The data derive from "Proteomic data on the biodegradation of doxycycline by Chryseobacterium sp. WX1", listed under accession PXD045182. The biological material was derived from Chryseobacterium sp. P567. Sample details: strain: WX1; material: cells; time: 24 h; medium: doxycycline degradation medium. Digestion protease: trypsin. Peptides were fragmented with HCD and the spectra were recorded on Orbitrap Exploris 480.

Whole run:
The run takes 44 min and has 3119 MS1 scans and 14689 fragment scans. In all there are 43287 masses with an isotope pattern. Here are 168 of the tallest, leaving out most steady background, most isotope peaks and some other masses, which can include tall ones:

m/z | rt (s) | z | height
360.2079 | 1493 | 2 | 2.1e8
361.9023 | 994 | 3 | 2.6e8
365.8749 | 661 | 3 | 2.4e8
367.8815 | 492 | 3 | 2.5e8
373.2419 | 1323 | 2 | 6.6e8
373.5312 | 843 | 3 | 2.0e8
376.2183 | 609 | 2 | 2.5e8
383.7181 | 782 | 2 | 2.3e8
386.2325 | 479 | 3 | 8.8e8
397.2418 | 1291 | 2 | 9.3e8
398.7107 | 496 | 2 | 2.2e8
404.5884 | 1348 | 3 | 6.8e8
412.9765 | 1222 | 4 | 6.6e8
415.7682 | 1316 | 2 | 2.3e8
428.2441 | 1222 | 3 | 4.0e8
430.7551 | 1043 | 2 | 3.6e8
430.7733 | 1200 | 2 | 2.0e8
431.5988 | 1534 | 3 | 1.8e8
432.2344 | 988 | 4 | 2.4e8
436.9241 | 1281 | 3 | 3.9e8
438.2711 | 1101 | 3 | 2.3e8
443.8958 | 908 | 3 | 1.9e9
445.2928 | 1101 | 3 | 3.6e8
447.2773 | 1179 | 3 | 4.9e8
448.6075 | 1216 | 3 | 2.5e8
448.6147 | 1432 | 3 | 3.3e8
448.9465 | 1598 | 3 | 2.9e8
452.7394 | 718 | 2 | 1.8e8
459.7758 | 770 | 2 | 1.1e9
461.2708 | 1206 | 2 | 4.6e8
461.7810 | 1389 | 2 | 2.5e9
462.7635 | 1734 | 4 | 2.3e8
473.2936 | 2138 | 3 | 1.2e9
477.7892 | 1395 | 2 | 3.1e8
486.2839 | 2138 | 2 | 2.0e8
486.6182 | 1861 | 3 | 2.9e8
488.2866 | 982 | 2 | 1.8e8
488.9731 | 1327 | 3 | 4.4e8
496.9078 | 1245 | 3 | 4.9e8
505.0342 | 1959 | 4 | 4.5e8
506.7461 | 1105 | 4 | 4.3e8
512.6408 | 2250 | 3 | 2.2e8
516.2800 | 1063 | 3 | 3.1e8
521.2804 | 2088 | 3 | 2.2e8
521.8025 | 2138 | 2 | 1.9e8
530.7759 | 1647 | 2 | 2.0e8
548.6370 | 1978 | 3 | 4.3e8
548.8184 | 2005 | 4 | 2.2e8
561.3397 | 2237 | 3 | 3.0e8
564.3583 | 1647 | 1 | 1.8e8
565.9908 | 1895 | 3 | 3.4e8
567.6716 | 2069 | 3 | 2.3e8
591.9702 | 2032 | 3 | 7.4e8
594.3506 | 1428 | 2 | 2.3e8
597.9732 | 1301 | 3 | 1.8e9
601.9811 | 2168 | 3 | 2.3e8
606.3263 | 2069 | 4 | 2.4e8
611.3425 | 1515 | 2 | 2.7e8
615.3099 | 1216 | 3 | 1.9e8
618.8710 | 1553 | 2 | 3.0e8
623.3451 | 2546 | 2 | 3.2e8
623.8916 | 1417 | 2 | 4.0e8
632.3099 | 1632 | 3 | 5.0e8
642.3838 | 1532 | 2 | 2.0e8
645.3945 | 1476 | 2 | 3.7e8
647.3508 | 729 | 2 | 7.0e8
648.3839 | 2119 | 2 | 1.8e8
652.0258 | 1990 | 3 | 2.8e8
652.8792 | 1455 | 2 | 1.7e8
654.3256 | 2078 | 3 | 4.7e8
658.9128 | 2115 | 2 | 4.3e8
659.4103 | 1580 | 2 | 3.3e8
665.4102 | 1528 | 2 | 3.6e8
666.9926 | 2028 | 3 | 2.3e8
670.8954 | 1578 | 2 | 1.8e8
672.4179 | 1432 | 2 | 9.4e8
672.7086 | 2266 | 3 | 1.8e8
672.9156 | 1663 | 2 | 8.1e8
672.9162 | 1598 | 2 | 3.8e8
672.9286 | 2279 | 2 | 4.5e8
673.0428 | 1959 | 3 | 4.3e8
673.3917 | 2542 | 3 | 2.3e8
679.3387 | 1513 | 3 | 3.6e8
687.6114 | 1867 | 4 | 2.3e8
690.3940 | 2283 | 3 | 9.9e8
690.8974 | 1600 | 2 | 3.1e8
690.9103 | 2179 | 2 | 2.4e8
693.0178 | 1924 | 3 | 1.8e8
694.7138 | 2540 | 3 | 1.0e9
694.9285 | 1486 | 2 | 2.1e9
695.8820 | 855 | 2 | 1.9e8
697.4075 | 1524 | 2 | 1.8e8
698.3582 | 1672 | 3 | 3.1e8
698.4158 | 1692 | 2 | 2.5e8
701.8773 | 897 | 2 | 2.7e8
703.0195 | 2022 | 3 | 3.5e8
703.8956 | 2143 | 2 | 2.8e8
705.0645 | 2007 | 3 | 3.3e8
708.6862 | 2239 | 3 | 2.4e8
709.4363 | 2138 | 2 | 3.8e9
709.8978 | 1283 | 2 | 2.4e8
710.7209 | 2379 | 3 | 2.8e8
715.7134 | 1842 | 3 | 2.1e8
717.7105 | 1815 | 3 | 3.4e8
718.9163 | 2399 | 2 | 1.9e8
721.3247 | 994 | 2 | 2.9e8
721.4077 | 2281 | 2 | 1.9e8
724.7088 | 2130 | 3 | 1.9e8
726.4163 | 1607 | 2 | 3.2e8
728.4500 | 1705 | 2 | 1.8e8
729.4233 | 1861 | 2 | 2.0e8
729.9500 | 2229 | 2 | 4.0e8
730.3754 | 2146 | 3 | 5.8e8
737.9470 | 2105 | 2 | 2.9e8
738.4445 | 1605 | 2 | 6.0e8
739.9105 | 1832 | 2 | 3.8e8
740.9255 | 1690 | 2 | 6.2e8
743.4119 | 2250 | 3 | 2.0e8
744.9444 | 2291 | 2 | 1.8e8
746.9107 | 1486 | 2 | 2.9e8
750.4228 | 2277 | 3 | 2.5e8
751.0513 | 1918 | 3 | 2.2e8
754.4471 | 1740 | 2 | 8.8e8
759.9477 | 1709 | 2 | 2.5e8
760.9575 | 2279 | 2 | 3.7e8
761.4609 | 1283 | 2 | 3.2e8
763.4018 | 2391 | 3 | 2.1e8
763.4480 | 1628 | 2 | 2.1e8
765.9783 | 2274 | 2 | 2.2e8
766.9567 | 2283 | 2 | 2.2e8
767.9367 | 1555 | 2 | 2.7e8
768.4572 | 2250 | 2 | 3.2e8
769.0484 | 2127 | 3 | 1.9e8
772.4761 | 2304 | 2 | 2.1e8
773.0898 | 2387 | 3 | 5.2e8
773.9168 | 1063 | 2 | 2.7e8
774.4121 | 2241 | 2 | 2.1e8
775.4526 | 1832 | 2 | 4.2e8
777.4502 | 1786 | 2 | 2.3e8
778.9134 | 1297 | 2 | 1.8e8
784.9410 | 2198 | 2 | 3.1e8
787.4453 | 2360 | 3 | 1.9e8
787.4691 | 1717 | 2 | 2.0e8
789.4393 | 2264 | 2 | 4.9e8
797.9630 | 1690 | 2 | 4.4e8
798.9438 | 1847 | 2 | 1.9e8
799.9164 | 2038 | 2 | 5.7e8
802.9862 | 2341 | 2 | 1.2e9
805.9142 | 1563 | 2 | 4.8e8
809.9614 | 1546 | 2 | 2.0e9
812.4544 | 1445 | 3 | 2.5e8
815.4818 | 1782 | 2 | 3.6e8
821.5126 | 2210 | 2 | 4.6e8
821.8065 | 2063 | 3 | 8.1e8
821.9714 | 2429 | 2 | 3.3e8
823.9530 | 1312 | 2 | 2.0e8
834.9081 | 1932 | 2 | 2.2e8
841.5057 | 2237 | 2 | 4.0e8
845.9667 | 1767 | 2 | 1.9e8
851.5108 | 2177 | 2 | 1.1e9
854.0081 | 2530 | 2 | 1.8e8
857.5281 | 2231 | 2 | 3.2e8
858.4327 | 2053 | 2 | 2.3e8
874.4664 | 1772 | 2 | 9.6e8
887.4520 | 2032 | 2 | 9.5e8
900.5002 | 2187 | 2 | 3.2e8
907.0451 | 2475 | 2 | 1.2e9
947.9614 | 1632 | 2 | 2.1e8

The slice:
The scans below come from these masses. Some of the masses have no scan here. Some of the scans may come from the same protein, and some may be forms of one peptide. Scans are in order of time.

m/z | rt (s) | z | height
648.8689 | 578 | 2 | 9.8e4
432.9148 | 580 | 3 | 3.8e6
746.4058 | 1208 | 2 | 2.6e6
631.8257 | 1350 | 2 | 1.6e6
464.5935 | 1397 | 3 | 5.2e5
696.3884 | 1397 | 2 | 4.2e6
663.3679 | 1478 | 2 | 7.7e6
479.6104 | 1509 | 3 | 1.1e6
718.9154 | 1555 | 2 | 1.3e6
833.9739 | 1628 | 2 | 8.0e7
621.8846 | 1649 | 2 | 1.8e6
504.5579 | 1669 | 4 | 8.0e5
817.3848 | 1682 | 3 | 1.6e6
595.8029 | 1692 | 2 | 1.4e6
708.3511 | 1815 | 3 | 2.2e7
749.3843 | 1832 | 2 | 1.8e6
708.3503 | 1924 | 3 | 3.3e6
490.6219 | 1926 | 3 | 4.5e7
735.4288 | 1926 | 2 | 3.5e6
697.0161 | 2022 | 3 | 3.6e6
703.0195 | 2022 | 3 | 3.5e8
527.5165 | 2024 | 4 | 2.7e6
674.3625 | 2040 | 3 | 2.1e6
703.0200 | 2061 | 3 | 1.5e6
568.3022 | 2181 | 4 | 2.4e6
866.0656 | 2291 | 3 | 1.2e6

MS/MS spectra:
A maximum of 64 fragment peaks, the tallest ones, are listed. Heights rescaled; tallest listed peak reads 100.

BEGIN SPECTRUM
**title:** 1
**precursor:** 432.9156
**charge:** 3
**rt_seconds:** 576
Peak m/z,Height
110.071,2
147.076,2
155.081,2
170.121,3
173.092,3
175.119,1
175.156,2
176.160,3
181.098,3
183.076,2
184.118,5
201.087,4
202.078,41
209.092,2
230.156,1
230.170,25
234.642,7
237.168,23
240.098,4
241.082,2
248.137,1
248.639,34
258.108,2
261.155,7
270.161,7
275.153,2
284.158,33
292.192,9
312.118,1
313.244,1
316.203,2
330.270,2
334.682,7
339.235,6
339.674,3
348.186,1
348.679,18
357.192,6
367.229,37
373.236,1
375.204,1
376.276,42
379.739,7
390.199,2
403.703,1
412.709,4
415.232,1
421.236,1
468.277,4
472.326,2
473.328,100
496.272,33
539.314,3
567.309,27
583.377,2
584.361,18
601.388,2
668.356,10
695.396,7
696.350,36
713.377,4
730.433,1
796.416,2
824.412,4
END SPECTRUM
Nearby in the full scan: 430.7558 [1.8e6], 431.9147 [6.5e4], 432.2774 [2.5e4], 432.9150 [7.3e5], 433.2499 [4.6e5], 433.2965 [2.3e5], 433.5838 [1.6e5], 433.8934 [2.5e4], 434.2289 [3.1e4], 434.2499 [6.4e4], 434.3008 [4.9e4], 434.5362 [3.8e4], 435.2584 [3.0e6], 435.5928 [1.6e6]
Peaks accounted for:
- 110.071: immonium H
- 173.092: int(EA-CO)
- 183.076: int(EA-H2O)
- 184.118: b1 2+
- 201.087: int(EA)
- 230.170: intact tag
- 237.168: y2 2+
- 248.639: b2 2+
- 258.108: int(Q(deam)Q)
- 275.153: b3-H2O 2+
- 284.158: b3 2+
- 339.235: a1
- 339.674: b4-H2O 2+
- 348.679: b4 2+
- 367.229: b1
- 376.276: y1
- 403.703: b5-H2O 2+
- 412.709: b5 2+
- 468.277: a2
- 473.328: y2
- 496.272: b2
- 539.314: a3
- 567.309: b3
- 583.377: y3-H2O
- 584.361: y3-NH3
- 601.388: y3
- 668.356: a4
- 696.350: b4
- 730.433: y4
- 796.416: a5
- 824.412: b5
Candidates, best first:
1. (tmt)-HEAQ(deam)QPK(tmt) (confident)
Protein: Large ribosomal subunit protein uL13 (rplM, A0A1N7QVY3, Chryseobacterium gambrini)

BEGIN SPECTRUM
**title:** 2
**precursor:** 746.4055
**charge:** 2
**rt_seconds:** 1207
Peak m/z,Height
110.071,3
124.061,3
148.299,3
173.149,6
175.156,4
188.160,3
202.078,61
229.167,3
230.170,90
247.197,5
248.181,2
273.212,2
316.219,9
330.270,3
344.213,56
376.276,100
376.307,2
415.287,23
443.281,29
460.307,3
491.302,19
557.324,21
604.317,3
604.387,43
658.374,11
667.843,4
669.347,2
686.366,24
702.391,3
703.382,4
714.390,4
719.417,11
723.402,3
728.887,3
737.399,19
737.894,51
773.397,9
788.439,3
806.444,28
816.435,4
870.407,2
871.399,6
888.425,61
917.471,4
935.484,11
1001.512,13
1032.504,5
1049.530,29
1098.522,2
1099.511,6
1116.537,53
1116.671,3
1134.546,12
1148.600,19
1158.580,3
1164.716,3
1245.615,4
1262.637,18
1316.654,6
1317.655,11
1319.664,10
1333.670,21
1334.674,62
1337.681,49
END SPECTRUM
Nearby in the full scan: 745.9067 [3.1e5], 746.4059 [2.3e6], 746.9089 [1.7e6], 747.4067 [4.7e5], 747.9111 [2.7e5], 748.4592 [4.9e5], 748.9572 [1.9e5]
Peaks accounted for:
- 230.170: intact tag
- 316.219: a1
- 344.213: b1
- 376.276: y1
- 415.287: a2
- 443.281: b2
- 491.302: y2
- 557.324: b3
- 604.387: y3
- 658.374: a4
- 686.366: b4
- 702.391: y4-NH3
- 719.417: y4
- 737.399: parent-H2O 2+
- 737.894: parent-NH3 2+
- 773.397: b5
- 788.439: y5-H2O
- 806.444: y5
- 870.407: b6-H2O
- 871.399: b6-NH3
- 888.425: b6
- 917.471: y6-H2O
- 935.484: y6
- 1001.512: b7
- 1032.504: y7-NH3
- 1049.530: y7
- 1098.522: b8-H2O
- 1099.511: b8-NH3
- 1116.537: b8
- 1148.600: y8
Candidates, best first:
1. (tmt)-NVNESDIDK(tmt) (confident)
Protein: Efflux RND transporter periplasmic adaptor subunit (EG352_12340, A0AAD0YX19, Chryseobacterium indologenes)

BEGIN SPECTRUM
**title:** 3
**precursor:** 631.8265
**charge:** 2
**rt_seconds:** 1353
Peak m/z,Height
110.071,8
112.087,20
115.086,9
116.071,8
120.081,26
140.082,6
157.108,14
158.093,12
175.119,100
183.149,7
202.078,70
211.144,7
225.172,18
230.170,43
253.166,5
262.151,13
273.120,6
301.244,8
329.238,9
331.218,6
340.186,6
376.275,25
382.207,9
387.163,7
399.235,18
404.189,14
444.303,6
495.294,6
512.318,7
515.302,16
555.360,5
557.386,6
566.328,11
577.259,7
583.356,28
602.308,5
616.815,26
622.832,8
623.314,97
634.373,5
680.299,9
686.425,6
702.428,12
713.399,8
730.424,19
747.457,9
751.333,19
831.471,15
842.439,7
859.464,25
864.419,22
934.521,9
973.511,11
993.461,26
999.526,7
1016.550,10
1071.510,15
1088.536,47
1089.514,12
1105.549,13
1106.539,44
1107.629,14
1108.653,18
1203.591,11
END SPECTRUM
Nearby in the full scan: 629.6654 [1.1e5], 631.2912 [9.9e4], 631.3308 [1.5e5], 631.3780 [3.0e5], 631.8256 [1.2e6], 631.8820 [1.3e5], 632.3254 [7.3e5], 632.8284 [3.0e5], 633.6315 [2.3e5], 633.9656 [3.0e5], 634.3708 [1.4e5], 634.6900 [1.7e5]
Peaks accounted for:
- 112.087: immonium R-NH3
- 120.081: immonium F
- 157.108: y1-H2O
- 158.093: y1-NH3
- 175.119: y1
- 253.166: b2-NH3
- 273.120: y2-NH3
- 382.207: b3-NH3
- 387.163: y3-NH3
- 399.235: b3
- 404.189: y3
- 495.294: b4-NH3
- 512.318: b4
- 555.360: a5
- 566.328: b5-NH3
- 583.356: b5
- 623.314: parent-NH3 2+
- 680.299: y5
- 702.428: a6
- 713.399: b6-NH3
- 730.424: b6
- 751.333: y6
- 831.471: a7
- 842.439: b7-NH3
- 859.464: b7
- 864.419: y7
- 973.511: b8
- 993.461: y8
- 1071.510: b9-NH3
- 1088.536: b9
- 1089.514: y9-NH3
- 1106.539: y9
Candidates, best first:
1. RLELAFENDR (confident)
Protein: RagB/SusD family nutrient uptake outer membrane protein (EG352_09535, A0AAD1DV30, Chryseobacterium indologenes)

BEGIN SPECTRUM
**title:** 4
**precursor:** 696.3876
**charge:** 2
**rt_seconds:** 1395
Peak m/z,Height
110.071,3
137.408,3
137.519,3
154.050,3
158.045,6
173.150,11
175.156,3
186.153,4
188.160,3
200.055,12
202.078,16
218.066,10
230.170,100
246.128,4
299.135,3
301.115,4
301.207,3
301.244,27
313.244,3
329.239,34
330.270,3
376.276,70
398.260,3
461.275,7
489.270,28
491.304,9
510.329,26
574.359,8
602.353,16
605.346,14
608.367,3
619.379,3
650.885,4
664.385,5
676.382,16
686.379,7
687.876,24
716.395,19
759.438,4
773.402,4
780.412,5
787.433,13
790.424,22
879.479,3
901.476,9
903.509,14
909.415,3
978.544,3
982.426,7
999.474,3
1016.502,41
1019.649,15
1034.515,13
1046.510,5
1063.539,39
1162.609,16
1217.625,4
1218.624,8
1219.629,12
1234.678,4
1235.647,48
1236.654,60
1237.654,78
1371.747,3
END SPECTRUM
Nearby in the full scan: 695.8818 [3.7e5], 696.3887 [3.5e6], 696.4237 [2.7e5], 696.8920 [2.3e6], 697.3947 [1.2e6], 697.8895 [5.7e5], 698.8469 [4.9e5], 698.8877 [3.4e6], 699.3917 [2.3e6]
Peaks accounted for:
- 230.170: intact tag
- 301.115: int(AND)
- 301.244: a1
- 329.239: b1
- 376.276: y1
- 461.275: a2
- 489.270: b2
- 491.304: y2
- 574.359: a3
- 602.353: b3
- 605.346: y3
- 676.382: y4
- 687.876: parent-NH3 2+
- 716.395: b4
- 759.438: a5
- 773.402: y5-NH3
- 787.433: b5
- 790.424: y5
- 901.476: b6
- 903.509: y6
- 999.474: b7-NH3
- 1016.502: b7
- 1046.510: y7-NH3
- 1063.539: y7
Candidates, best first:
1. (tmt)-VC(cam)LNANDK(tmt) (confident)
Protein: Long-chain fatty acid--CoA ligase (EU348_10520, A0A411DMK1, Chryseobacterium indologenes)

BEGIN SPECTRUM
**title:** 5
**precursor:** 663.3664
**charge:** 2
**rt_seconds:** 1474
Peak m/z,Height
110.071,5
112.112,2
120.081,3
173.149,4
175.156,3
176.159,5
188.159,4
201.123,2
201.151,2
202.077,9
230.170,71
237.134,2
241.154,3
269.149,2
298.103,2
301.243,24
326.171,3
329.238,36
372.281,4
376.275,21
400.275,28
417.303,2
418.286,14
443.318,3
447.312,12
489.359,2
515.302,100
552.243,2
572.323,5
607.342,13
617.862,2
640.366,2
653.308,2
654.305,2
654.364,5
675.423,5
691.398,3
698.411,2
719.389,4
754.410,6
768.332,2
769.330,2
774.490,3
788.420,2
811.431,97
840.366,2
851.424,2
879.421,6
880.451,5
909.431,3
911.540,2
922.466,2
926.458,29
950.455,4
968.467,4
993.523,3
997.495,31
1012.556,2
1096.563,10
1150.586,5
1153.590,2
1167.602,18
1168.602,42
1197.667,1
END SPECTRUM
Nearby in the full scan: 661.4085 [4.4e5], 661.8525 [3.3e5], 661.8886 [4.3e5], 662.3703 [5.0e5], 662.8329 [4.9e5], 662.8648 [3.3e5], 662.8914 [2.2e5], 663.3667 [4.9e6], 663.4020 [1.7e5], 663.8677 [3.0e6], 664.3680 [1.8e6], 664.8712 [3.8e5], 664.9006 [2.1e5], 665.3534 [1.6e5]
Peaks accounted for:
- 120.081: immonium F
- 230.170: intact tag
- 301.243: a1
- 329.238: b1
- 372.281: a2
- 376.275: y1
- 400.275: b2
- 447.312: y2
- 515.302: b3
- 572.323: b4
- 607.342: y3
- 654.364: parent-H2O 2+
- 691.398: a5
- 719.389: b5
- 754.410: y4
- 811.431: y5
- 851.424: a6
- 879.421: b6
- 909.431: y6-NH3
- 922.466: a7
- 926.458: y6
- 950.455: b7
- 997.495: y7
Candidates, best first:
1. (tmt)-VAN(deam)GFC(cam)AK(tmt) (confident)
Protein: T9SS type B sorting domain-containing protein (EU348_08515, A0A411DLG8, Chryseobacterium indologenes)

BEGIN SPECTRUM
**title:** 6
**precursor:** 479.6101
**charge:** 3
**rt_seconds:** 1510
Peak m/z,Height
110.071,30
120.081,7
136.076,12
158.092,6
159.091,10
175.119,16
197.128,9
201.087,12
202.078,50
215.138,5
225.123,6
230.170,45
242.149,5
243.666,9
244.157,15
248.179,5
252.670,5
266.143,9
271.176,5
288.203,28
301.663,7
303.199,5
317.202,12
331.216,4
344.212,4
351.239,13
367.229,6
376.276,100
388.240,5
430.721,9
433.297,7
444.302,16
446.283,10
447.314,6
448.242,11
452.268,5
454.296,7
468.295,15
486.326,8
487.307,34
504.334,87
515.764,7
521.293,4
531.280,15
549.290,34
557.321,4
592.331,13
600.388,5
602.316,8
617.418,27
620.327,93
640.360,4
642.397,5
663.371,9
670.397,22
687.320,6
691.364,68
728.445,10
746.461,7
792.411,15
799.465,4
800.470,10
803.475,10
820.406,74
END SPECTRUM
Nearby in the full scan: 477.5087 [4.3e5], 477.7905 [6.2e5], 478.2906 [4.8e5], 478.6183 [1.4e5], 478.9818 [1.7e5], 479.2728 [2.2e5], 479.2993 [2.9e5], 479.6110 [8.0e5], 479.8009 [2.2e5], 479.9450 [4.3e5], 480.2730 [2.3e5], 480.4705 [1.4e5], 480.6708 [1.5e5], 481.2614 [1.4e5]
Peaks accounted for:
- 201.087: int(AE)
- 230.170: intact tag
- 242.149: int(LQ)
- 244.157: y2-NH3 2+
- 252.670: y2 2+
- 317.202: b1
- 376.276: y1
- 448.242: b2
- 486.326: y2-H2O
- 487.307: y2-NH3
- 504.334: y2
- 521.293: a3
- 531.280: b3-H2O
- 549.290: b3
- 592.331: a4
- 600.388: y3-NH3
- 602.316: b4-H2O
- 617.418: y3
- 620.327: b4
- 663.371: a5
- 691.364: b5
- 728.445: y4-H2O
- 746.461: y4
- 792.411: a6
- 800.470: y5-NH3
- 820.406: b6
Candidates, best first:
1. (tmt)-SMTAAELQK(tmt) (confident)
Protein: Large ribosomal subunit protein uL13 (rplM, A0A1N7QVY3, Chryseobacterium gambrini)

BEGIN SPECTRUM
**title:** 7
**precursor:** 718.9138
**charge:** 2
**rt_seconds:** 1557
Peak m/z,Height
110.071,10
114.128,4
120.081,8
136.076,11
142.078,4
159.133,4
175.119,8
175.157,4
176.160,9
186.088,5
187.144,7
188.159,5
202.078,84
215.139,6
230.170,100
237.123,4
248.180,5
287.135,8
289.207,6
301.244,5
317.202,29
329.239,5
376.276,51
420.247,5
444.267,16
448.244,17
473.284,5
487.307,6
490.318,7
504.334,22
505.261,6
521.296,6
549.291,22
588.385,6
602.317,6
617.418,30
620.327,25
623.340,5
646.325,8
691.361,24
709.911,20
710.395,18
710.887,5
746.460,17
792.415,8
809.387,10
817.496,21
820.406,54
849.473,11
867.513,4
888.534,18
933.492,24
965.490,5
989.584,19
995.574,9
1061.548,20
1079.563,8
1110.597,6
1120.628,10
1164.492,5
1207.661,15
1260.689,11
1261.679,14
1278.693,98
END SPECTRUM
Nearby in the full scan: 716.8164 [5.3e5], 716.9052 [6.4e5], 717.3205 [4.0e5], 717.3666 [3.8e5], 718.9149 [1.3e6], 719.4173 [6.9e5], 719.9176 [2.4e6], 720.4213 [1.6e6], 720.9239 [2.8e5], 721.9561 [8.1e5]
The same neutral mass as scan 6, in a different charge state. Recurring here: scan 6's b3, b4, b5, b6, y1, y2, y3 and y4.
Peaks accounted for:
- 230.170: intact tag
- 289.207: a1
- 317.202: b1
- 376.276: y1
- 420.247: a2
- 448.244: b2
- 487.307: y2-NH3
- 504.334: y2
- 521.296: a3
- 549.291: b3
- 602.317: b4-H2O
- 617.418: y3
- 620.327: b4
- 691.361: b5
- 709.911: parent-H2O 2+
- 710.395: parent-NH3 2+
- 746.460: y4
- 792.415: a6
- 817.496: y5
- 820.406: b6
- 888.534: y6
- 933.492: b7
- 989.584: y7
- 1061.548: b8
- 1120.628: y8
Candidates, best first:
1. (tmt)-SMTAAELQK(tmt) (confident)
Protein: Large ribosomal subunit protein uL13 (rplM, A0A1N7QVY3, Chryseobacterium gambrini)

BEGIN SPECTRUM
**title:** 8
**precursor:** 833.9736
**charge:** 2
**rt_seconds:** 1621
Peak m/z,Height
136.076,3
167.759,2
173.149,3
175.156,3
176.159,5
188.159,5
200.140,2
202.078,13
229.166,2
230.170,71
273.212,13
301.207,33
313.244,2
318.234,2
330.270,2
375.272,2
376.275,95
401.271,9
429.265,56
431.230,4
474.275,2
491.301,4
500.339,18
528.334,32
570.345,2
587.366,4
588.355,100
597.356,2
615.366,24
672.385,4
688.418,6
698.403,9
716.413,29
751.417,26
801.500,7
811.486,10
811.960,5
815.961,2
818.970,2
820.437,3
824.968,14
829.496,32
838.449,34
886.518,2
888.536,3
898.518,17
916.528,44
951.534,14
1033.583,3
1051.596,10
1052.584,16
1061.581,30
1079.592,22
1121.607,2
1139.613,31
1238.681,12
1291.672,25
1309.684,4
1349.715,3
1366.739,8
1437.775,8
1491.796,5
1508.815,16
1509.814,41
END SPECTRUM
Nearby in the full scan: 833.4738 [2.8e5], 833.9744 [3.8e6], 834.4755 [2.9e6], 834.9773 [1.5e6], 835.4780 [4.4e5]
Peaks accounted for:
- 136.076: immonium Y
- 230.170: intact tag
- 273.212: a1
- 301.207: b1
- 376.275: y1
- 401.271: a2
- 429.265: b2
- 474.275: y2-NH3
- 491.301: y2
- 500.339: a3
- 528.334: b3
- 570.345: y3-H2O
- 588.355: y3
- 597.356: b4-H2O
- 615.366: b4
- 688.418: a5
- 698.403: b5-H2O
- 716.413: b5
- 751.417: y4
- 801.500: a6
- 811.486: b6-H2O
- 820.437: y5-H2O
- 824.968: parent-H2O 2+
- 829.496: b6
- 838.449: y5
- 888.536: a7
- 898.518: b7-H2O
- 916.528: b7
- 951.534: y6
- 1051.596: a8
- 1052.584: y7
- 1061.581: b8-H2O
- 1079.592: b8
- 1121.607: y8-H2O
- 1139.613: y8
- 1238.681: y9
- 1291.672: b10
- 1349.715: y10-NH3
- 1366.739: y10
Candidates, best first:
1. (tmt)-AQVSTLSYPDK(tmt) (confident)
Protein: Efflux RND transporter periplasmic adaptor subunit (EG352_12340, A0AAD0YX19, Chryseobacterium indologenes)

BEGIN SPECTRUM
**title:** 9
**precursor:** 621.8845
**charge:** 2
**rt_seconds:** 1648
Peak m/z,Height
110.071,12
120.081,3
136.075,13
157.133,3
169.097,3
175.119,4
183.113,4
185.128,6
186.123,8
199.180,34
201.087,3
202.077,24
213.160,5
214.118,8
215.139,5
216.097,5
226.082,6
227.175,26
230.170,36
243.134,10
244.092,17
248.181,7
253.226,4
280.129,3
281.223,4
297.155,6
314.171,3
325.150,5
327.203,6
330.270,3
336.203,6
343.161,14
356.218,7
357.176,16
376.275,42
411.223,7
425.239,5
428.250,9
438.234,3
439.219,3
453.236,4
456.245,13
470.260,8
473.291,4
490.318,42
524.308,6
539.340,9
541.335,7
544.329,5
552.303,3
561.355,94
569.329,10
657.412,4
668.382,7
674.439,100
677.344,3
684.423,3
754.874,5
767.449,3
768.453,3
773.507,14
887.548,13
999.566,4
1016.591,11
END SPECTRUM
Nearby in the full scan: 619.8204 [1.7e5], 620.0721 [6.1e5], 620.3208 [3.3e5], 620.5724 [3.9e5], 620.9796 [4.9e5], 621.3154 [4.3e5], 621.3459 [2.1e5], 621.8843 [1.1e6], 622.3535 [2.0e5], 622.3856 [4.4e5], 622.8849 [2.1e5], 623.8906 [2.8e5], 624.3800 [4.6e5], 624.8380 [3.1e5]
Peaks accounted for:
- 157.133: int(IA-CO)
- 185.128: int(IA)
- 186.123: int(NV-CO)
- 199.180: a2
- 213.160: int(VI)
- 214.118: int(NV)
- 215.139: int(LE-CO)
- 216.097: int(EN-CO)
- 226.082: int(EN-H2O)
- 227.175: b2
- 230.170: intact tag
- 243.134: int(LE)
- 244.092: int(EN)
- 325.150: int(ENV-H2O)
- 327.203: int(NVI)
- 343.161: int(ENV)
- 356.218: b3
- 357.176: int(LEN)
- 376.275: y1
- 453.236: b4-NH3
- 456.245: int(LENV)
- 470.260: b4
- 473.291: y2-NH3
- 490.318: y2
- 541.335: a5
- 544.329: y3-NH3
- 552.303: b5-NH3
- 561.355: y3
- 569.329: b5
- 657.412: y4-NH3
- 674.439: y4
- 773.507: y5
- 887.548: y6
- 999.566: y7-NH3
- 1016.591: y7
Candidates, best first:
1. ILENVIANK(tmt) (confident)
Protein: Long-chain fatty acid--CoA ligase (EU348_10520, A0A411DMK1, Chryseobacterium indologenes)

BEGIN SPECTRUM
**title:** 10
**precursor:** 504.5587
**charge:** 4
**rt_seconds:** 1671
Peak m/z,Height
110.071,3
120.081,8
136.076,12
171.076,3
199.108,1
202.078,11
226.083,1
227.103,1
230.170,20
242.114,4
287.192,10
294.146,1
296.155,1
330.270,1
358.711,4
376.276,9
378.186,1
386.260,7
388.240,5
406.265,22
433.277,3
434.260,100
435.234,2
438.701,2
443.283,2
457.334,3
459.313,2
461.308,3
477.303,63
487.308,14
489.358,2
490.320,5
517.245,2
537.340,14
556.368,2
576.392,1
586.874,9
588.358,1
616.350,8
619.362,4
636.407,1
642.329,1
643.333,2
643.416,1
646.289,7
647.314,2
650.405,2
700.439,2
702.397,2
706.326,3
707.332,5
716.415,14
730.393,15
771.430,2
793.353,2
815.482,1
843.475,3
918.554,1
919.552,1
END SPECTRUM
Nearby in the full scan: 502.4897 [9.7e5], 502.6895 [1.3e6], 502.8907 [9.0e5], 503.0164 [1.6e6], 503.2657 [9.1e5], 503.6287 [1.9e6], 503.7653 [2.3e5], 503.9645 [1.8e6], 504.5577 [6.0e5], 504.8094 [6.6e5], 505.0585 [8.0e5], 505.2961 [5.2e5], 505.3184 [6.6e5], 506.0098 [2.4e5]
Peaks accounted for:
- 230.170: intact tag
- 287.192: b1
- 358.711: y4 2+
- 376.276: y1
- 388.240: b2
- 459.313: a3
- 487.308: b3
- 490.320: y2
- 537.340: y5 2+
- 586.874: y6 2+
- 588.358: a4
- 616.350: b4
- 619.362: y3
- 643.416: y7 2+
- 650.405: b8 2+
- 700.439: y8 2+
- 702.397: a5
- 716.415: y4
- 730.393: b5
- 815.482: a6
- 843.475: b6
Candidates, best first:
1. (tmt)-GTVENLVK(tmt)PENK(tmt) (confident)
Protein: Fasciclin domain-containing protein (EG352_03460, A0AAD0YZU8, Chryseobacterium indologenes)

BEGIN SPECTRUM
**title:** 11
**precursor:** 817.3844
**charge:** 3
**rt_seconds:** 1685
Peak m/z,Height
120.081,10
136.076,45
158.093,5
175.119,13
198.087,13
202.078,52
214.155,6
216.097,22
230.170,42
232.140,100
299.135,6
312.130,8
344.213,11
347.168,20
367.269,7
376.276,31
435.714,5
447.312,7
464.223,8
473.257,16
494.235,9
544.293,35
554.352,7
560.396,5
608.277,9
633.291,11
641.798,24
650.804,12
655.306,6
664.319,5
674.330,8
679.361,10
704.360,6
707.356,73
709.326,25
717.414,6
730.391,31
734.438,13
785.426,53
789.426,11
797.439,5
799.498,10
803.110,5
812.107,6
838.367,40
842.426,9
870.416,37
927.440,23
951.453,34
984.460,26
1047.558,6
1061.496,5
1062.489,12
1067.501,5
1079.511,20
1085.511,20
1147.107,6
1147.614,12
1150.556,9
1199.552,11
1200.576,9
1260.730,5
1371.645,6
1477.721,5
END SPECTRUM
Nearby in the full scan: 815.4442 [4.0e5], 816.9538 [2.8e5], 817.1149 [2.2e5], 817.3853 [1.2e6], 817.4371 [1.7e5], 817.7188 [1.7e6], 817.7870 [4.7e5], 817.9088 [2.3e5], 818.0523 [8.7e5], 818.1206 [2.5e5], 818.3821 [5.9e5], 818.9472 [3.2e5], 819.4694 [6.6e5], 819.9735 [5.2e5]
Peaks accounted for:
- 120.081: immonium F
- 136.076: immonium Y
- 158.093: y1-NH3
- 175.119: y1
- 198.087: int(TN-H2O)
- 216.097: int(TN)
- 230.170: intact tag
- 232.140: y2
- 344.213: b1
- 347.168: y3
- 473.257: b2
- 494.235: y4
- 544.293: b3
- 608.277: y5
- 679.361: a4
- 707.356: b4
- 709.326: y6
- 838.367: y7
- 842.426: a5
- 870.416: b5
- 927.440: b6
- 951.453: y8
- 984.460: b7
- 1061.496: y9-H2O
- 1062.489: y9-NH3
- 1067.501: b8-H2O
- 1079.511: y9
- 1085.511: b8
- 1150.556: y10
- 1199.552: b9
- 1371.645: b11
Candidates, best first:
1. (tmt)-NEAYYGGTNTAQIETNFN(deam)GR (confident)
Protein: T9SS type B sorting domain-containing protein (EU348_08515, A0A411DLG8, Chryseobacterium indologenes)

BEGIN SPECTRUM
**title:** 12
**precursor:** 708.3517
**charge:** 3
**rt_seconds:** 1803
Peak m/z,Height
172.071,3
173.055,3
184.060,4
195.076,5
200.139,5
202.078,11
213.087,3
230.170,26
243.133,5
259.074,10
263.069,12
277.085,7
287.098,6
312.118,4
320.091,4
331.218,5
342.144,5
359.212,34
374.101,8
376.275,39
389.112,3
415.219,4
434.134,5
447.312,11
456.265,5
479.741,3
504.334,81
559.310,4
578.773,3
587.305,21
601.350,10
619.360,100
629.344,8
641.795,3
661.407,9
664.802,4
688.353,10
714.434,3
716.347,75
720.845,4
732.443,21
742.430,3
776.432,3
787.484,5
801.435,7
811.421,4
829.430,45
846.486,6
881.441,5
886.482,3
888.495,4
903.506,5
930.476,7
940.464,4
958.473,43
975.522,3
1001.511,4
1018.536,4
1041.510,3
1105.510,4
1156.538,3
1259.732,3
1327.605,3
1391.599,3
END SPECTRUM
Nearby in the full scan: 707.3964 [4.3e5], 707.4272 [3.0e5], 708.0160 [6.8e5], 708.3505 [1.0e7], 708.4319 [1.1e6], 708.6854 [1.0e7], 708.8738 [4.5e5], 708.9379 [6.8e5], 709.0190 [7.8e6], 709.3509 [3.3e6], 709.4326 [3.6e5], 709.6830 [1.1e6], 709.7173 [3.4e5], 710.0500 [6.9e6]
Peaks accounted for:
- 172.071: int(GN)
- 173.055: int(DG)
- 230.170: intact tag
- 243.133: int(EL)
- 259.074: int(EM(ox)-H2O)
- 263.069: int(M(ox)D)
- 277.085: int(EM(ox))
- 287.098: int(DGN)
- 320.091: int(M(ox)DG)
- 331.218: a1
- 359.212: b1
- 376.275: y1
- 434.134: int(M(ox)DGN)
- 447.312: y2
- 456.265: b2
- 504.334: y3
- 559.310: a3
- 587.305: b3
- 601.350: y4-H2O
- 619.360: y4
- 688.353: a4
- 714.434: y5-H2O
- 716.347: b4
- 732.443: y5
- 801.435: a5
- 811.421: b5-H2O
- 829.430: b5
- 846.486: y6
- 886.482: y7-NH3
- 903.506: y7
- 930.476: a6
- 940.464: b6-H2O
- 958.473: b6
- 1001.511: y8-NH3
- 1018.536: y8
- 1041.510: b7-CH4SO
- 1105.510: b7
- 1156.538: b8-CH4SO
- 1327.605: b10-CH4SO
- 1391.599: b10
Candidates, best first:
1. (tmt)-EPMELEM(ox)DGNIDGAK(tmt) (confident)
Protein: Rhodanese-like domain-containing protein (EU348_16500, A0A411DQU1, Chryseobacterium indologenes)

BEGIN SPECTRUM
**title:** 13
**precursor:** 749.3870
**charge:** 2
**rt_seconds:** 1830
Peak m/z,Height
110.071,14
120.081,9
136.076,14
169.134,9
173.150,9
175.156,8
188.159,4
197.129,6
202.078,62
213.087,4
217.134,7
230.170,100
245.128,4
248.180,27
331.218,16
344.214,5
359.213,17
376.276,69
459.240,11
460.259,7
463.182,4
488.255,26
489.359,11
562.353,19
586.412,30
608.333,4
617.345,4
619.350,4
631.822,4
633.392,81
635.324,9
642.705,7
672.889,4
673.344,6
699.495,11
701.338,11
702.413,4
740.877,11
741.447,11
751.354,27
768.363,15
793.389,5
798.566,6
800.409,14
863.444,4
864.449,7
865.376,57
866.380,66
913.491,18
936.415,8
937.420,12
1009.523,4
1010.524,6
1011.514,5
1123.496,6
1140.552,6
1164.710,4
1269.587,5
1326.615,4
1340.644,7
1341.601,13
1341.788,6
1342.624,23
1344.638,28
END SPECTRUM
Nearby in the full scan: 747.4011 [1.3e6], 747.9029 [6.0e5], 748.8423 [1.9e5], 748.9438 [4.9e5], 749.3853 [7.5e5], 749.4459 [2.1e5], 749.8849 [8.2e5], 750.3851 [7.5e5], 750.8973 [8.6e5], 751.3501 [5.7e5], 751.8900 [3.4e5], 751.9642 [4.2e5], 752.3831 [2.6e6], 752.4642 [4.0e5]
Peaks accounted for:
- 120.081: immonium F
- 230.170: intact tag
- 331.218: a1
- 359.213: b1
- 376.276: y1
- 460.259: a2
- 488.255: b2
- 562.353: y2
- 633.392: y3
- 635.324: b3
- 740.877: parent-NH3 2+
- 863.444: y5
- 865.376: b5
- 936.415: b6
Candidates, best first:
1. (tmt)-EEFDN(deam)AWK(tmt) (confident)
Protein: Phosphoserine aminotransferase (serC, A0A0N0ZVB0, Chryseobacterium indologenes)

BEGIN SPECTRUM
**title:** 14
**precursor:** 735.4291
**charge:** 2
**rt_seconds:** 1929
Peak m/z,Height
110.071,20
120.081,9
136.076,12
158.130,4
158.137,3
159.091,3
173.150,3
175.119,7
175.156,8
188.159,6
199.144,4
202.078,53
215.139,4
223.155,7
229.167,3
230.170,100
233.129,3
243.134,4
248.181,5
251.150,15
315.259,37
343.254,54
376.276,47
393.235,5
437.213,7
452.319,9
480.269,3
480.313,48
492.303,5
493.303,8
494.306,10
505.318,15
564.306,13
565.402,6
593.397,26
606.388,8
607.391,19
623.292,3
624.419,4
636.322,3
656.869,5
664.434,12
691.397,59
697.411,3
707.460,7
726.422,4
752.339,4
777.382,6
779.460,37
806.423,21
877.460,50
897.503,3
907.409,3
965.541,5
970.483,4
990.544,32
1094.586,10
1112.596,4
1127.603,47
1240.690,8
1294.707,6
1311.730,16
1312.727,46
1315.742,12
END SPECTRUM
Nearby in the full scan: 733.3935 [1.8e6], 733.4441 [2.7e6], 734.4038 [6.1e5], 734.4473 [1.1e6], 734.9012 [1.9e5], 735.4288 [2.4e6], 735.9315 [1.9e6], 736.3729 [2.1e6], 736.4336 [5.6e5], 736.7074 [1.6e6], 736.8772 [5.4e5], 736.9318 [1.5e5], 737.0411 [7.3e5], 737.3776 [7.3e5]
Peaks accounted for:
- 110.071: immonium H
- 159.091: immonium W
- 223.155: int(HL-CO)
- 230.170: intact tag
- 251.150: int(HL)
- 315.259: a1
- 343.254: b1
- 376.276: y1
- 437.213: int(HLAD)
- 452.319: a2
- 480.313: b2
- 505.318: y2
- 564.306: y7 2+
- 565.402: a3
- 593.397: b3
- 664.434: b4
- 691.397: y3
- 726.422: parent-H2O 2+
- 779.460: b5
- 806.423: y4
- 877.460: y5
- 965.541: b6
- 990.544: y6
- 1094.586: b7
- 1127.603: y7
Candidates, best first:
1. (tmt)-IHLADWEK(tmt) (confident)
Protein: Peptidase (EG352_01555, A0AAD0YPQ3, Chryseobacterium indologenes)

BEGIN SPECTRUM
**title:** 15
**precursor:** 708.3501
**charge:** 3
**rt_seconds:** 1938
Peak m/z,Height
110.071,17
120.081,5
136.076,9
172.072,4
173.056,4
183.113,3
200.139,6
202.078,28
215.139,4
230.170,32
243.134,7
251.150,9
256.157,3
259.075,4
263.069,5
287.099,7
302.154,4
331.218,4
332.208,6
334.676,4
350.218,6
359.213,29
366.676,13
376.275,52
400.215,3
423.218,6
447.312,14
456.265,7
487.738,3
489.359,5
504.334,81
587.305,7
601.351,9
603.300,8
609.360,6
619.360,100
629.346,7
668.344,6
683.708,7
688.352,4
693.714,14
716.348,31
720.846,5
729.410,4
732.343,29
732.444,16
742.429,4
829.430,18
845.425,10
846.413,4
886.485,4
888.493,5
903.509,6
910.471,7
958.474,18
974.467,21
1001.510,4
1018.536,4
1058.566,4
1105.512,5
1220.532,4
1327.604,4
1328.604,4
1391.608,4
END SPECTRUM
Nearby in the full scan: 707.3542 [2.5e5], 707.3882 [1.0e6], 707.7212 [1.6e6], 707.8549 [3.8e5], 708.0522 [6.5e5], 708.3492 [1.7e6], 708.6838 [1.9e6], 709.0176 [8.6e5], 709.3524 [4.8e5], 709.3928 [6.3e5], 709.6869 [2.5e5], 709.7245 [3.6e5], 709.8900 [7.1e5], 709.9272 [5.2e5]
Same precursor as scan 12, but 2 min later. A modification may sit on another residue here, which would move the fragments between the two sites. Recurring here: scan 12's b10, y1, y2, y3, y4, y5, y7 and y8.
Peaks accounted for:
- 172.072: int(GN)
- 173.056: int(DG)
- 215.139: int(EL-CO)
- 230.170: intact tag
- 243.134: int(EL)
- 287.099: int(DGN)
- 331.218: a1
- 359.213: b1
- 376.275: y1
- 447.312: y2
- 456.265: b2
- 504.334: y3
- 601.351: y4-H2O
- 603.300: b3
- 619.360: y4
- 668.344: b4-CH4SO
- 732.343: b4
- 732.444: y5
- 845.425: b5
- 886.485: y7-NH3
- 903.509: y7
- 910.471: b6-CH4SO
- 974.467: b6
- 1001.510: y8-NH3
- 1018.536: y8
- 1105.512: b7
- 1220.532: b8
- 1327.604: b10-CH4SO
- 1328.604: b10-CH4SO isotope
- 1391.608: b10
Candidates, best first:
1. (tmt)-EPM(ox)ELEMDGNIDGAK(tmt) (confident)
Protein: Rhodanese-like domain-containing protein (EU348_16500, A0A411DQU1, Chryseobacterium indologenes)

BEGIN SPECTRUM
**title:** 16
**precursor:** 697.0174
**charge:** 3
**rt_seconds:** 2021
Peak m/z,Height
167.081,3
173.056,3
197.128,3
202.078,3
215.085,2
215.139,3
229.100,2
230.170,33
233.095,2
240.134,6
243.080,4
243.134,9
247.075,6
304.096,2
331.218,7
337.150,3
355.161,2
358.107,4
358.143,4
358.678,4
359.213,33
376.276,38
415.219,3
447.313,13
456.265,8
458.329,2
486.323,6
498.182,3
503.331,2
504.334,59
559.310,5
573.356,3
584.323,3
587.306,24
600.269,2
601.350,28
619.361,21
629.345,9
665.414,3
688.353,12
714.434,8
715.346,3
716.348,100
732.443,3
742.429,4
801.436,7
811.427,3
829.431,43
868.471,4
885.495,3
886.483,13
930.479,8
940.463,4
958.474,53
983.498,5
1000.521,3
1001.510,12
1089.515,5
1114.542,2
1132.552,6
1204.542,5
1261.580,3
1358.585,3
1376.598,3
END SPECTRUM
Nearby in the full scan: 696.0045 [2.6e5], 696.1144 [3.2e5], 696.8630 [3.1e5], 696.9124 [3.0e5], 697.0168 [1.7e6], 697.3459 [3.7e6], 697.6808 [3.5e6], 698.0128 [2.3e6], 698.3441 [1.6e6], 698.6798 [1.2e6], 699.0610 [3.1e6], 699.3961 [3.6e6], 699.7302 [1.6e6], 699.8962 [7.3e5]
Peaks accounted for: no assignments
Candidates, best first: no reliable match

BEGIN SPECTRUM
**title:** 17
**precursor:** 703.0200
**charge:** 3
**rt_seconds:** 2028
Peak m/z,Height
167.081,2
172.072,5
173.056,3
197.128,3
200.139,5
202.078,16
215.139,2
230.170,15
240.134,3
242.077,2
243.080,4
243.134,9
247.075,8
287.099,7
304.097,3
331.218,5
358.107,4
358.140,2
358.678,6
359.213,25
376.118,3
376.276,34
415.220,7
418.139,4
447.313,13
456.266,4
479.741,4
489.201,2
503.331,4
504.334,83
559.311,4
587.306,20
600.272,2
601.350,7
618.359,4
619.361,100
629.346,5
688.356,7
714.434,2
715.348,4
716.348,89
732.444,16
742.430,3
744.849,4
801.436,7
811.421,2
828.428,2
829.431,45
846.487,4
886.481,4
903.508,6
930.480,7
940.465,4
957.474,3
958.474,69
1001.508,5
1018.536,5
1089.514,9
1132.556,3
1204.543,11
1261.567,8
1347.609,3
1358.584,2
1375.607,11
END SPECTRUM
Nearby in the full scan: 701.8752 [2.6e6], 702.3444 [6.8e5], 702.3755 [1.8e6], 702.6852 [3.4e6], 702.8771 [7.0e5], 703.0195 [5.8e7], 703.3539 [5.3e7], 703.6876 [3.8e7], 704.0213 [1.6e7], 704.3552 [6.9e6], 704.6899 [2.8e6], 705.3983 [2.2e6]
Compared with scan 15, this peptide measures about 15.99 Da lighter. Recurring here: that scan's b2, y1, y2, y3, y4, y5, y7 and y8. Shifted by that mass: that scan's b3 to 587.306, b4 to 716.348, b5 to 829.431, b6 to 958.474, b7 to 1089.514.
Peaks accounted for:
- 172.072: int(GN)
- 173.056: int(DG)
- 215.139: int(EL-CO)
- 230.170: intact tag
- 243.134: int(EL)
- 247.075: int(MD)
- 287.099: int(DGN)
- 304.097: int(MDG)
- 331.218: a1
- 358.107: int(EMD-H2O)
- 359.213: b1
- 376.118: int(EMD)
- 376.276: y1
- 418.139: int(MDGN)
- 447.313: y2
- 456.266: b2
- 489.201: int(LEMD)
- 504.334: y3
- 559.311: a3
- 587.306: b3
- 600.272: int(PMELE)
- 601.350: y4-H2O
- 619.361: y4
- 688.356: a4
- 714.434: y5-H2O
- 716.348: b4
- 732.444: y5
- 801.436: a5
- 811.421: b5-H2O
- 829.431: b5
- 846.487: y6
- 886.481: y7-NH3
- 903.508: y7
- 930.480: a6
- 940.465: b6-H2O
- 958.474: b6
- 1001.508: y8-NH3
- 1018.536: y8
- 1089.514: b7
- 1132.556: y9-NH3
- 1204.543: b8
- 1261.567: b9
- 1347.609: a10
- 1358.584: b10-NH3
- 1375.607: b10
Candidates, best first:
1. (tmt)-EPMELEMDGNIDGAK(tmt) (confident)
Protein: Rhodanese-like domain-containing protein (EU348_16500, A0A411DQU1, Chryseobacterium indologenes)

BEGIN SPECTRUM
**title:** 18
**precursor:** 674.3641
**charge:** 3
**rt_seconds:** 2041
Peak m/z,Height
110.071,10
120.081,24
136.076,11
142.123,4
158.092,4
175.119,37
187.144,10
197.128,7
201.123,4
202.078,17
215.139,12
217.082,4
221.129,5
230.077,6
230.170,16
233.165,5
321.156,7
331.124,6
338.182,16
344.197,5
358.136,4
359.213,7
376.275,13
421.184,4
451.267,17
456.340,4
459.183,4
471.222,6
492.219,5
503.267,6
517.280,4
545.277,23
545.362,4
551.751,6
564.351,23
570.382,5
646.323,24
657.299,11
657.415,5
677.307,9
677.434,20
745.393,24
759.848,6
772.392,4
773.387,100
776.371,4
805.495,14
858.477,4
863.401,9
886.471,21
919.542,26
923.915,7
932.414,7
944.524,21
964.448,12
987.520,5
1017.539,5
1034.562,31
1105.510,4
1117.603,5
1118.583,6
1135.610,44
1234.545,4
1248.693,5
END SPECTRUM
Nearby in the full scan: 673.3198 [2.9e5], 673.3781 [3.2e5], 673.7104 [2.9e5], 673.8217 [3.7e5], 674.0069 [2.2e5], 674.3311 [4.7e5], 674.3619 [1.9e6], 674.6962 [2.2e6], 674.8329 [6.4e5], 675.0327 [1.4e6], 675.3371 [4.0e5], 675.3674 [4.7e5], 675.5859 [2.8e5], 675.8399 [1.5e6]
Peaks accounted for:
- 136.076: immonium Y
- 158.092: y1-NH3
- 175.119: y1
- 187.144: int(IT-CO)
- 197.128: int(IT-H2O)
- 215.139: int(IT)
- 217.082: int(TN(deam))
- 230.077: int(N(deam)N)
- 230.170: intact tag
- 321.156: y2-NH3
- 331.124: int(TN(deam)N)
- 338.182: y2
- 358.136: int(N(deam)NQ)
- 359.213: b1
- 451.267: y3
- 459.183: int(TN(deam)NQ)
- 471.222: int(N(deam)NQL)
- 517.280: a3
- 545.277: b3
- 564.351: y4
- 677.434: y5
- 745.393: a5
- 773.387: b5
- 805.495: y6
- 858.477: a6
- 886.471: b6
- 919.542: y7
- 987.520: b7
- 1017.539: y8-NH3
- 1034.562: y8
- 1117.603: y9-H2O
- 1118.583: y9-NH3
- 1135.610: y9
- 1248.693: y10
Candidates, best first:
1. (tmt)-EGEEVITN(deam)NQLLIYR (probable)
2. (tmt)-EGEEVITNN(deam)QLLIYR (unlikely)
Protein: Efflux RND transporter periplasmic adaptor subunit (EG352_12340, A0AAD0YX19, Chryseobacterium indologenes)

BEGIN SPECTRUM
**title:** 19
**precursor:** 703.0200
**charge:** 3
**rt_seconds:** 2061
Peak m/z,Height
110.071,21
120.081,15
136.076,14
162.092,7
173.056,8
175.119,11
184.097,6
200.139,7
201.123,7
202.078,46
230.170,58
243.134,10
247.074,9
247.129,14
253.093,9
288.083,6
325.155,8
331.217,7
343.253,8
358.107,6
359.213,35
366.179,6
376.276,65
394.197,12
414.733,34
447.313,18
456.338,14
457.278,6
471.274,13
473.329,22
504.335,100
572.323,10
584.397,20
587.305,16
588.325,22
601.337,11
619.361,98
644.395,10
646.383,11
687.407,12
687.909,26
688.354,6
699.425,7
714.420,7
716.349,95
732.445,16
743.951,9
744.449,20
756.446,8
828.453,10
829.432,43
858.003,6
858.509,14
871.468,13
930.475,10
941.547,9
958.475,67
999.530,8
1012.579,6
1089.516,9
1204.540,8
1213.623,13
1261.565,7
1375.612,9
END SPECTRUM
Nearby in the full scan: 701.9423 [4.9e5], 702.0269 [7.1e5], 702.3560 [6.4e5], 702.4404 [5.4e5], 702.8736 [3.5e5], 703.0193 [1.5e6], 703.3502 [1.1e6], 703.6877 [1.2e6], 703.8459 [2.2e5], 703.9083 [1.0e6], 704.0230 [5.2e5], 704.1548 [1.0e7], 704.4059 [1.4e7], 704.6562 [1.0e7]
Same precursor as scan 17. The peaks in common include scan 17's b8, b9, b10, y1, y2, y3, y4 and y5.
Peaks accounted for:
- 173.056: int(DG)
- 230.170: intact tag
- 243.134: int(EL)
- 247.074: int(MD)
- 331.217: a1
- 359.213: b1
- 376.276: y1
- 447.313: y2
- 504.335: y3
- 587.305: b3
- 619.361: y4
- 688.354: a4
- 716.349: b4
- 732.445: y5
- 829.432: b5
- 930.475: a6
- 958.475: b6
- 1089.516: b7
- 1204.540: b8
- 1261.565: b9
- 1375.612: b10
Candidates, best first:
1. (tmt)-EPMELEMDGNIDGAK(tmt) (confident)
Protein: Rhodanese-like domain-containing protein (EU348_16500, A0A411DQU1, Chryseobacterium indologenes)

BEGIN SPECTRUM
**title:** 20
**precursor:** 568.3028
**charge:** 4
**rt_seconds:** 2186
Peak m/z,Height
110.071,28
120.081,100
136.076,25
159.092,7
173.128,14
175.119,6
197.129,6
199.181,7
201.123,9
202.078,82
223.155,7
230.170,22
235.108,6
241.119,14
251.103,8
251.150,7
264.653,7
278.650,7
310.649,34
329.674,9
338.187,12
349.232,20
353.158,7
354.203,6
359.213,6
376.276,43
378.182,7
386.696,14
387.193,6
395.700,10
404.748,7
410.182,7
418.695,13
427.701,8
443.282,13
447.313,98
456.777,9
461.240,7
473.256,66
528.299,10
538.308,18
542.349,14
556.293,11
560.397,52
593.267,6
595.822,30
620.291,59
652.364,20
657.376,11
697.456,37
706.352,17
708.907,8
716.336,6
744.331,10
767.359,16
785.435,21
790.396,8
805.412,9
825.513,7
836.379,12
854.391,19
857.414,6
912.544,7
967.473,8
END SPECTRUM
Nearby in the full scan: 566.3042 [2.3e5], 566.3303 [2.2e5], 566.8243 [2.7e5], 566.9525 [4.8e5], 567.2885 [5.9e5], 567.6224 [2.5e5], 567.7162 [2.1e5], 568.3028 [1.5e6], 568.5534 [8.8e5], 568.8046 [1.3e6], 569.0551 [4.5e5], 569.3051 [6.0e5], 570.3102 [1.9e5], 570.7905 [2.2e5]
Peaks accounted for:
- 110.071: immonium H
- 120.081: immonium F
- 136.076: immonium Y
- 173.128: int(SI-CO)
- 201.123: int(SI)
- 223.155: y2-H2O 2+
- 230.170: intact tag
- 235.108: int(FS)
- 251.150: int(HI)
- 359.213: b1
- 376.276: y1
- 456.777: y6 2+
- 473.256: b2
- 538.308: y7 2+
- 556.293: b3-CH4SO
- 595.822: y8 2+
- 620.291: b3
- 652.364: y9 2+
- 708.907: y10 2+
- 767.359: b4
- 790.396: b5-CH4SO
- 836.379: b5-H2O
- 854.391: b5
- 912.544: y6
- 967.473: b6
Candidates, best first:
1. (tmt)-ENM(ox)FSILDYAQHISK(tmt) (confident)
Protein: a variant or close relative of Phosphoserine aminotransferase (serC, A0A0N0ZVB0, Chryseobacterium indologenes)

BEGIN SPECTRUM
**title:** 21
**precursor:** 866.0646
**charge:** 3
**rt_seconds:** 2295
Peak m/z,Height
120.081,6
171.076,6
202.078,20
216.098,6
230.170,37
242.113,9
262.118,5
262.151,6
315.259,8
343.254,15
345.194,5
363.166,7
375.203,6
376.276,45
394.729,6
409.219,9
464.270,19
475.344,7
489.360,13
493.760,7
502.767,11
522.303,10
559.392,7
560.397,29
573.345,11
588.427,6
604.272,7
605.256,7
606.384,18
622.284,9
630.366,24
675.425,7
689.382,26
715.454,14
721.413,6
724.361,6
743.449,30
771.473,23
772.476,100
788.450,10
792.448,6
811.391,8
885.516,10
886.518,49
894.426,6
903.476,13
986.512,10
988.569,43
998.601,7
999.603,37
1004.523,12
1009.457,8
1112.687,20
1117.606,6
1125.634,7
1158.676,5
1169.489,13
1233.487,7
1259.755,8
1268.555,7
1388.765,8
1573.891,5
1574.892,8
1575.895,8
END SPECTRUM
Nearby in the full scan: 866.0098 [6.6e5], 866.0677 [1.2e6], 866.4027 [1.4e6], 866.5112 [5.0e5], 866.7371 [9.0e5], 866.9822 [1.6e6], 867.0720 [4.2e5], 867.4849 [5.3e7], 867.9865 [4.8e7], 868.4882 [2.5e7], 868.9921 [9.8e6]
Peaks accounted for:
- 120.081: immonium F
- 230.170: intact tag
- 262.151: y2
- 409.219: y3
- 464.270: b2
- 522.303: y4
- 724.361: y6
- 811.391: y7
- 894.426: y8-CH4SO
- 903.476: b6
- 986.512: b7-H2O
- 1004.523: b7
- 1009.457: y9-CH4SO
- 1117.606: b8
- 1169.489: y10-CH4SO
- 1233.487: y10
- 1268.555: y11-CH4SO
Candidates, best first:
1. (tmt)-SFPEVNTLM(ox)VC(cam)DM(ox)SSDIFSR (probable)
Protein: Phosphoserine aminotransferase (serC, A0A0N0ZVB0, Chryseobacterium indologenes)

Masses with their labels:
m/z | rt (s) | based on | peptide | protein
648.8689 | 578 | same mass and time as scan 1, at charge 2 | (tmt)-HEAQ(deam)QPK(tmt) | rplM
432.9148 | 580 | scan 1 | (tmt)-HEAQ(deam)QPK(tmt) | rplM
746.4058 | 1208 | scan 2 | (tmt)-NVNESDIDK(tmt) | Efflux RND transporter periplasmic adaptor subunit (A0AAD0YX19)
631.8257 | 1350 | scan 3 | RLELAFENDR | RagB/SusD family nutrient uptake outer membrane protein (A0AAD1DV30)
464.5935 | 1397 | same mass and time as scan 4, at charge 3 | (tmt)-VC(cam)LNANDK(tmt) | Long-chain fatty acid--CoA ligase (A0A411DMK1)
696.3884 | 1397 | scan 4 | (tmt)-VC(cam)LNANDK(tmt) | Long-chain fatty acid--CoA ligase (A0A411DMK1)
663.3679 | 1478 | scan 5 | (tmt)-VAN(deam)GFC(cam)AK(tmt) | T9SS type B sorting domain-containing protein (A0A411DLG8)
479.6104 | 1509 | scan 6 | (tmt)-SMTAAELQK(tmt) | rplM
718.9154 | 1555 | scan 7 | (tmt)-SMTAAELQK(tmt) | rplM
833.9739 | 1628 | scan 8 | (tmt)-AQVSTLSYPDK(tmt) | Efflux RND transporter periplasmic adaptor subunit (A0AAD0YX19)
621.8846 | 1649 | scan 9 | ILENVIANK(tmt) | Long-chain fatty acid--CoA ligase (A0A411DMK1)
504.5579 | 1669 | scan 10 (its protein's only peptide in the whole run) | (tmt)-GTVENLVK(tmt)PENK(tmt) | Fasciclin domain-containing protein (A0AAD0YZU8) (rests on one peptide)
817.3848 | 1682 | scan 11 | (tmt)-NEAYYGGTNTAQIETNFN(deam)GR | T9SS type B sorting domain-containing protein (A0A411DLG8)
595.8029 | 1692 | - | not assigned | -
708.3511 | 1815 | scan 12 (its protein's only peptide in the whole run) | (tmt)-EPMELEM(ox)DGNIDGAK(tmt) | Rhodanese-like domain-containing protein (A0A411DQU1) (rests on one peptide)
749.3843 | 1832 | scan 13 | (tmt)-EEFDN(deam)AWK(tmt) | serC
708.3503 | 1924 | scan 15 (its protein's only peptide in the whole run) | (tmt)-EPM(ox)ELEMDGNIDGAK(tmt) | Rhodanese-like domain-containing protein (A0A411DQU1) (rests on one peptide)
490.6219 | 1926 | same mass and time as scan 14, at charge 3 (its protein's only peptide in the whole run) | (tmt)-IHLADWEK(tmt) | Peptidase (A0AAD0YPQ3) (rests on one peptide)
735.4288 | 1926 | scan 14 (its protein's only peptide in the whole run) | (tmt)-IHLADWEK(tmt) | Peptidase (A0AAD0YPQ3) (rests on one peptide)
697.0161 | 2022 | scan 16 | not assigned | -
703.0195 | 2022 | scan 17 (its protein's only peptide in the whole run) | (tmt)-EPMELEMDGNIDGAK(tmt) | Rhodanese-like domain-containing protein (A0A411DQU1) (rests on one peptide)
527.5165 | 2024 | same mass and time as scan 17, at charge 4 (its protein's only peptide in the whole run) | (tmt)-EPMELEMDGNIDGAK(tmt) | Rhodanese-like domain-containing protein (A0A411DQU1) (rests on one peptide)
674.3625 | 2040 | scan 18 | (tmt)-EGEEVITN(deam)NQLLIYR (site uncertain) | Efflux RND transporter periplasmic adaptor subunit (A0AAD0YX19)
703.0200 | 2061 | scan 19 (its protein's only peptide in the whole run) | (tmt)-EPMELEMDGNIDGAK(tmt) | Rhodanese-like domain-containing protein (A0A411DQU1) (rests on one peptide)
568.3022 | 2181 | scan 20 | (tmt)-ENM(ox)FSILDYAQHISK(tmt) | a variant or close relative of serC
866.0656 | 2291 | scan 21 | (tmt)-SFPEVNTLM(ox)VC(cam)DM(ox)SSDIFSR | serC

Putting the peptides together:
- Scans 1, 6 and 7: 2 peptides of Large ribosomal subunit protein uL13 (rplM, A0A1N7QVY3, Chryseobacterium gambrini). These scans cover residues 91-99 and 137-143 of its 151 residues.
- Scans 2, 8 and 18: 3 peptides of Efflux RND transporter periplasmic adaptor subunit (EG352_12340, A0AAD0YX19, Chryseobacterium indologenes). These scans cover residues 218-226, 233-243 and 343-357 of its 361 residues.
- Scans 4 and 9: 2 peptides of Long-chain fatty acid--CoA ligase (EU348_10520, A0A411DMK1, Chryseobacterium indologenes). These scans cover residues 3-11 and 395-402 of its 462 residues.
- Scans 5 and 11: 2 peptides of T9SS type B sorting domain-containing protein (EU348_08515, A0A411DLG8, Chryseobacterium indologenes). These scans cover residues 237-256 and 455-462 of its 1194 residues.
- Scans 13, 20 and 21: 3 peptides of Phosphoserine aminotransferase (serC, A0A0N0ZVB0, Chryseobacterium indologenes) or of its close relatives.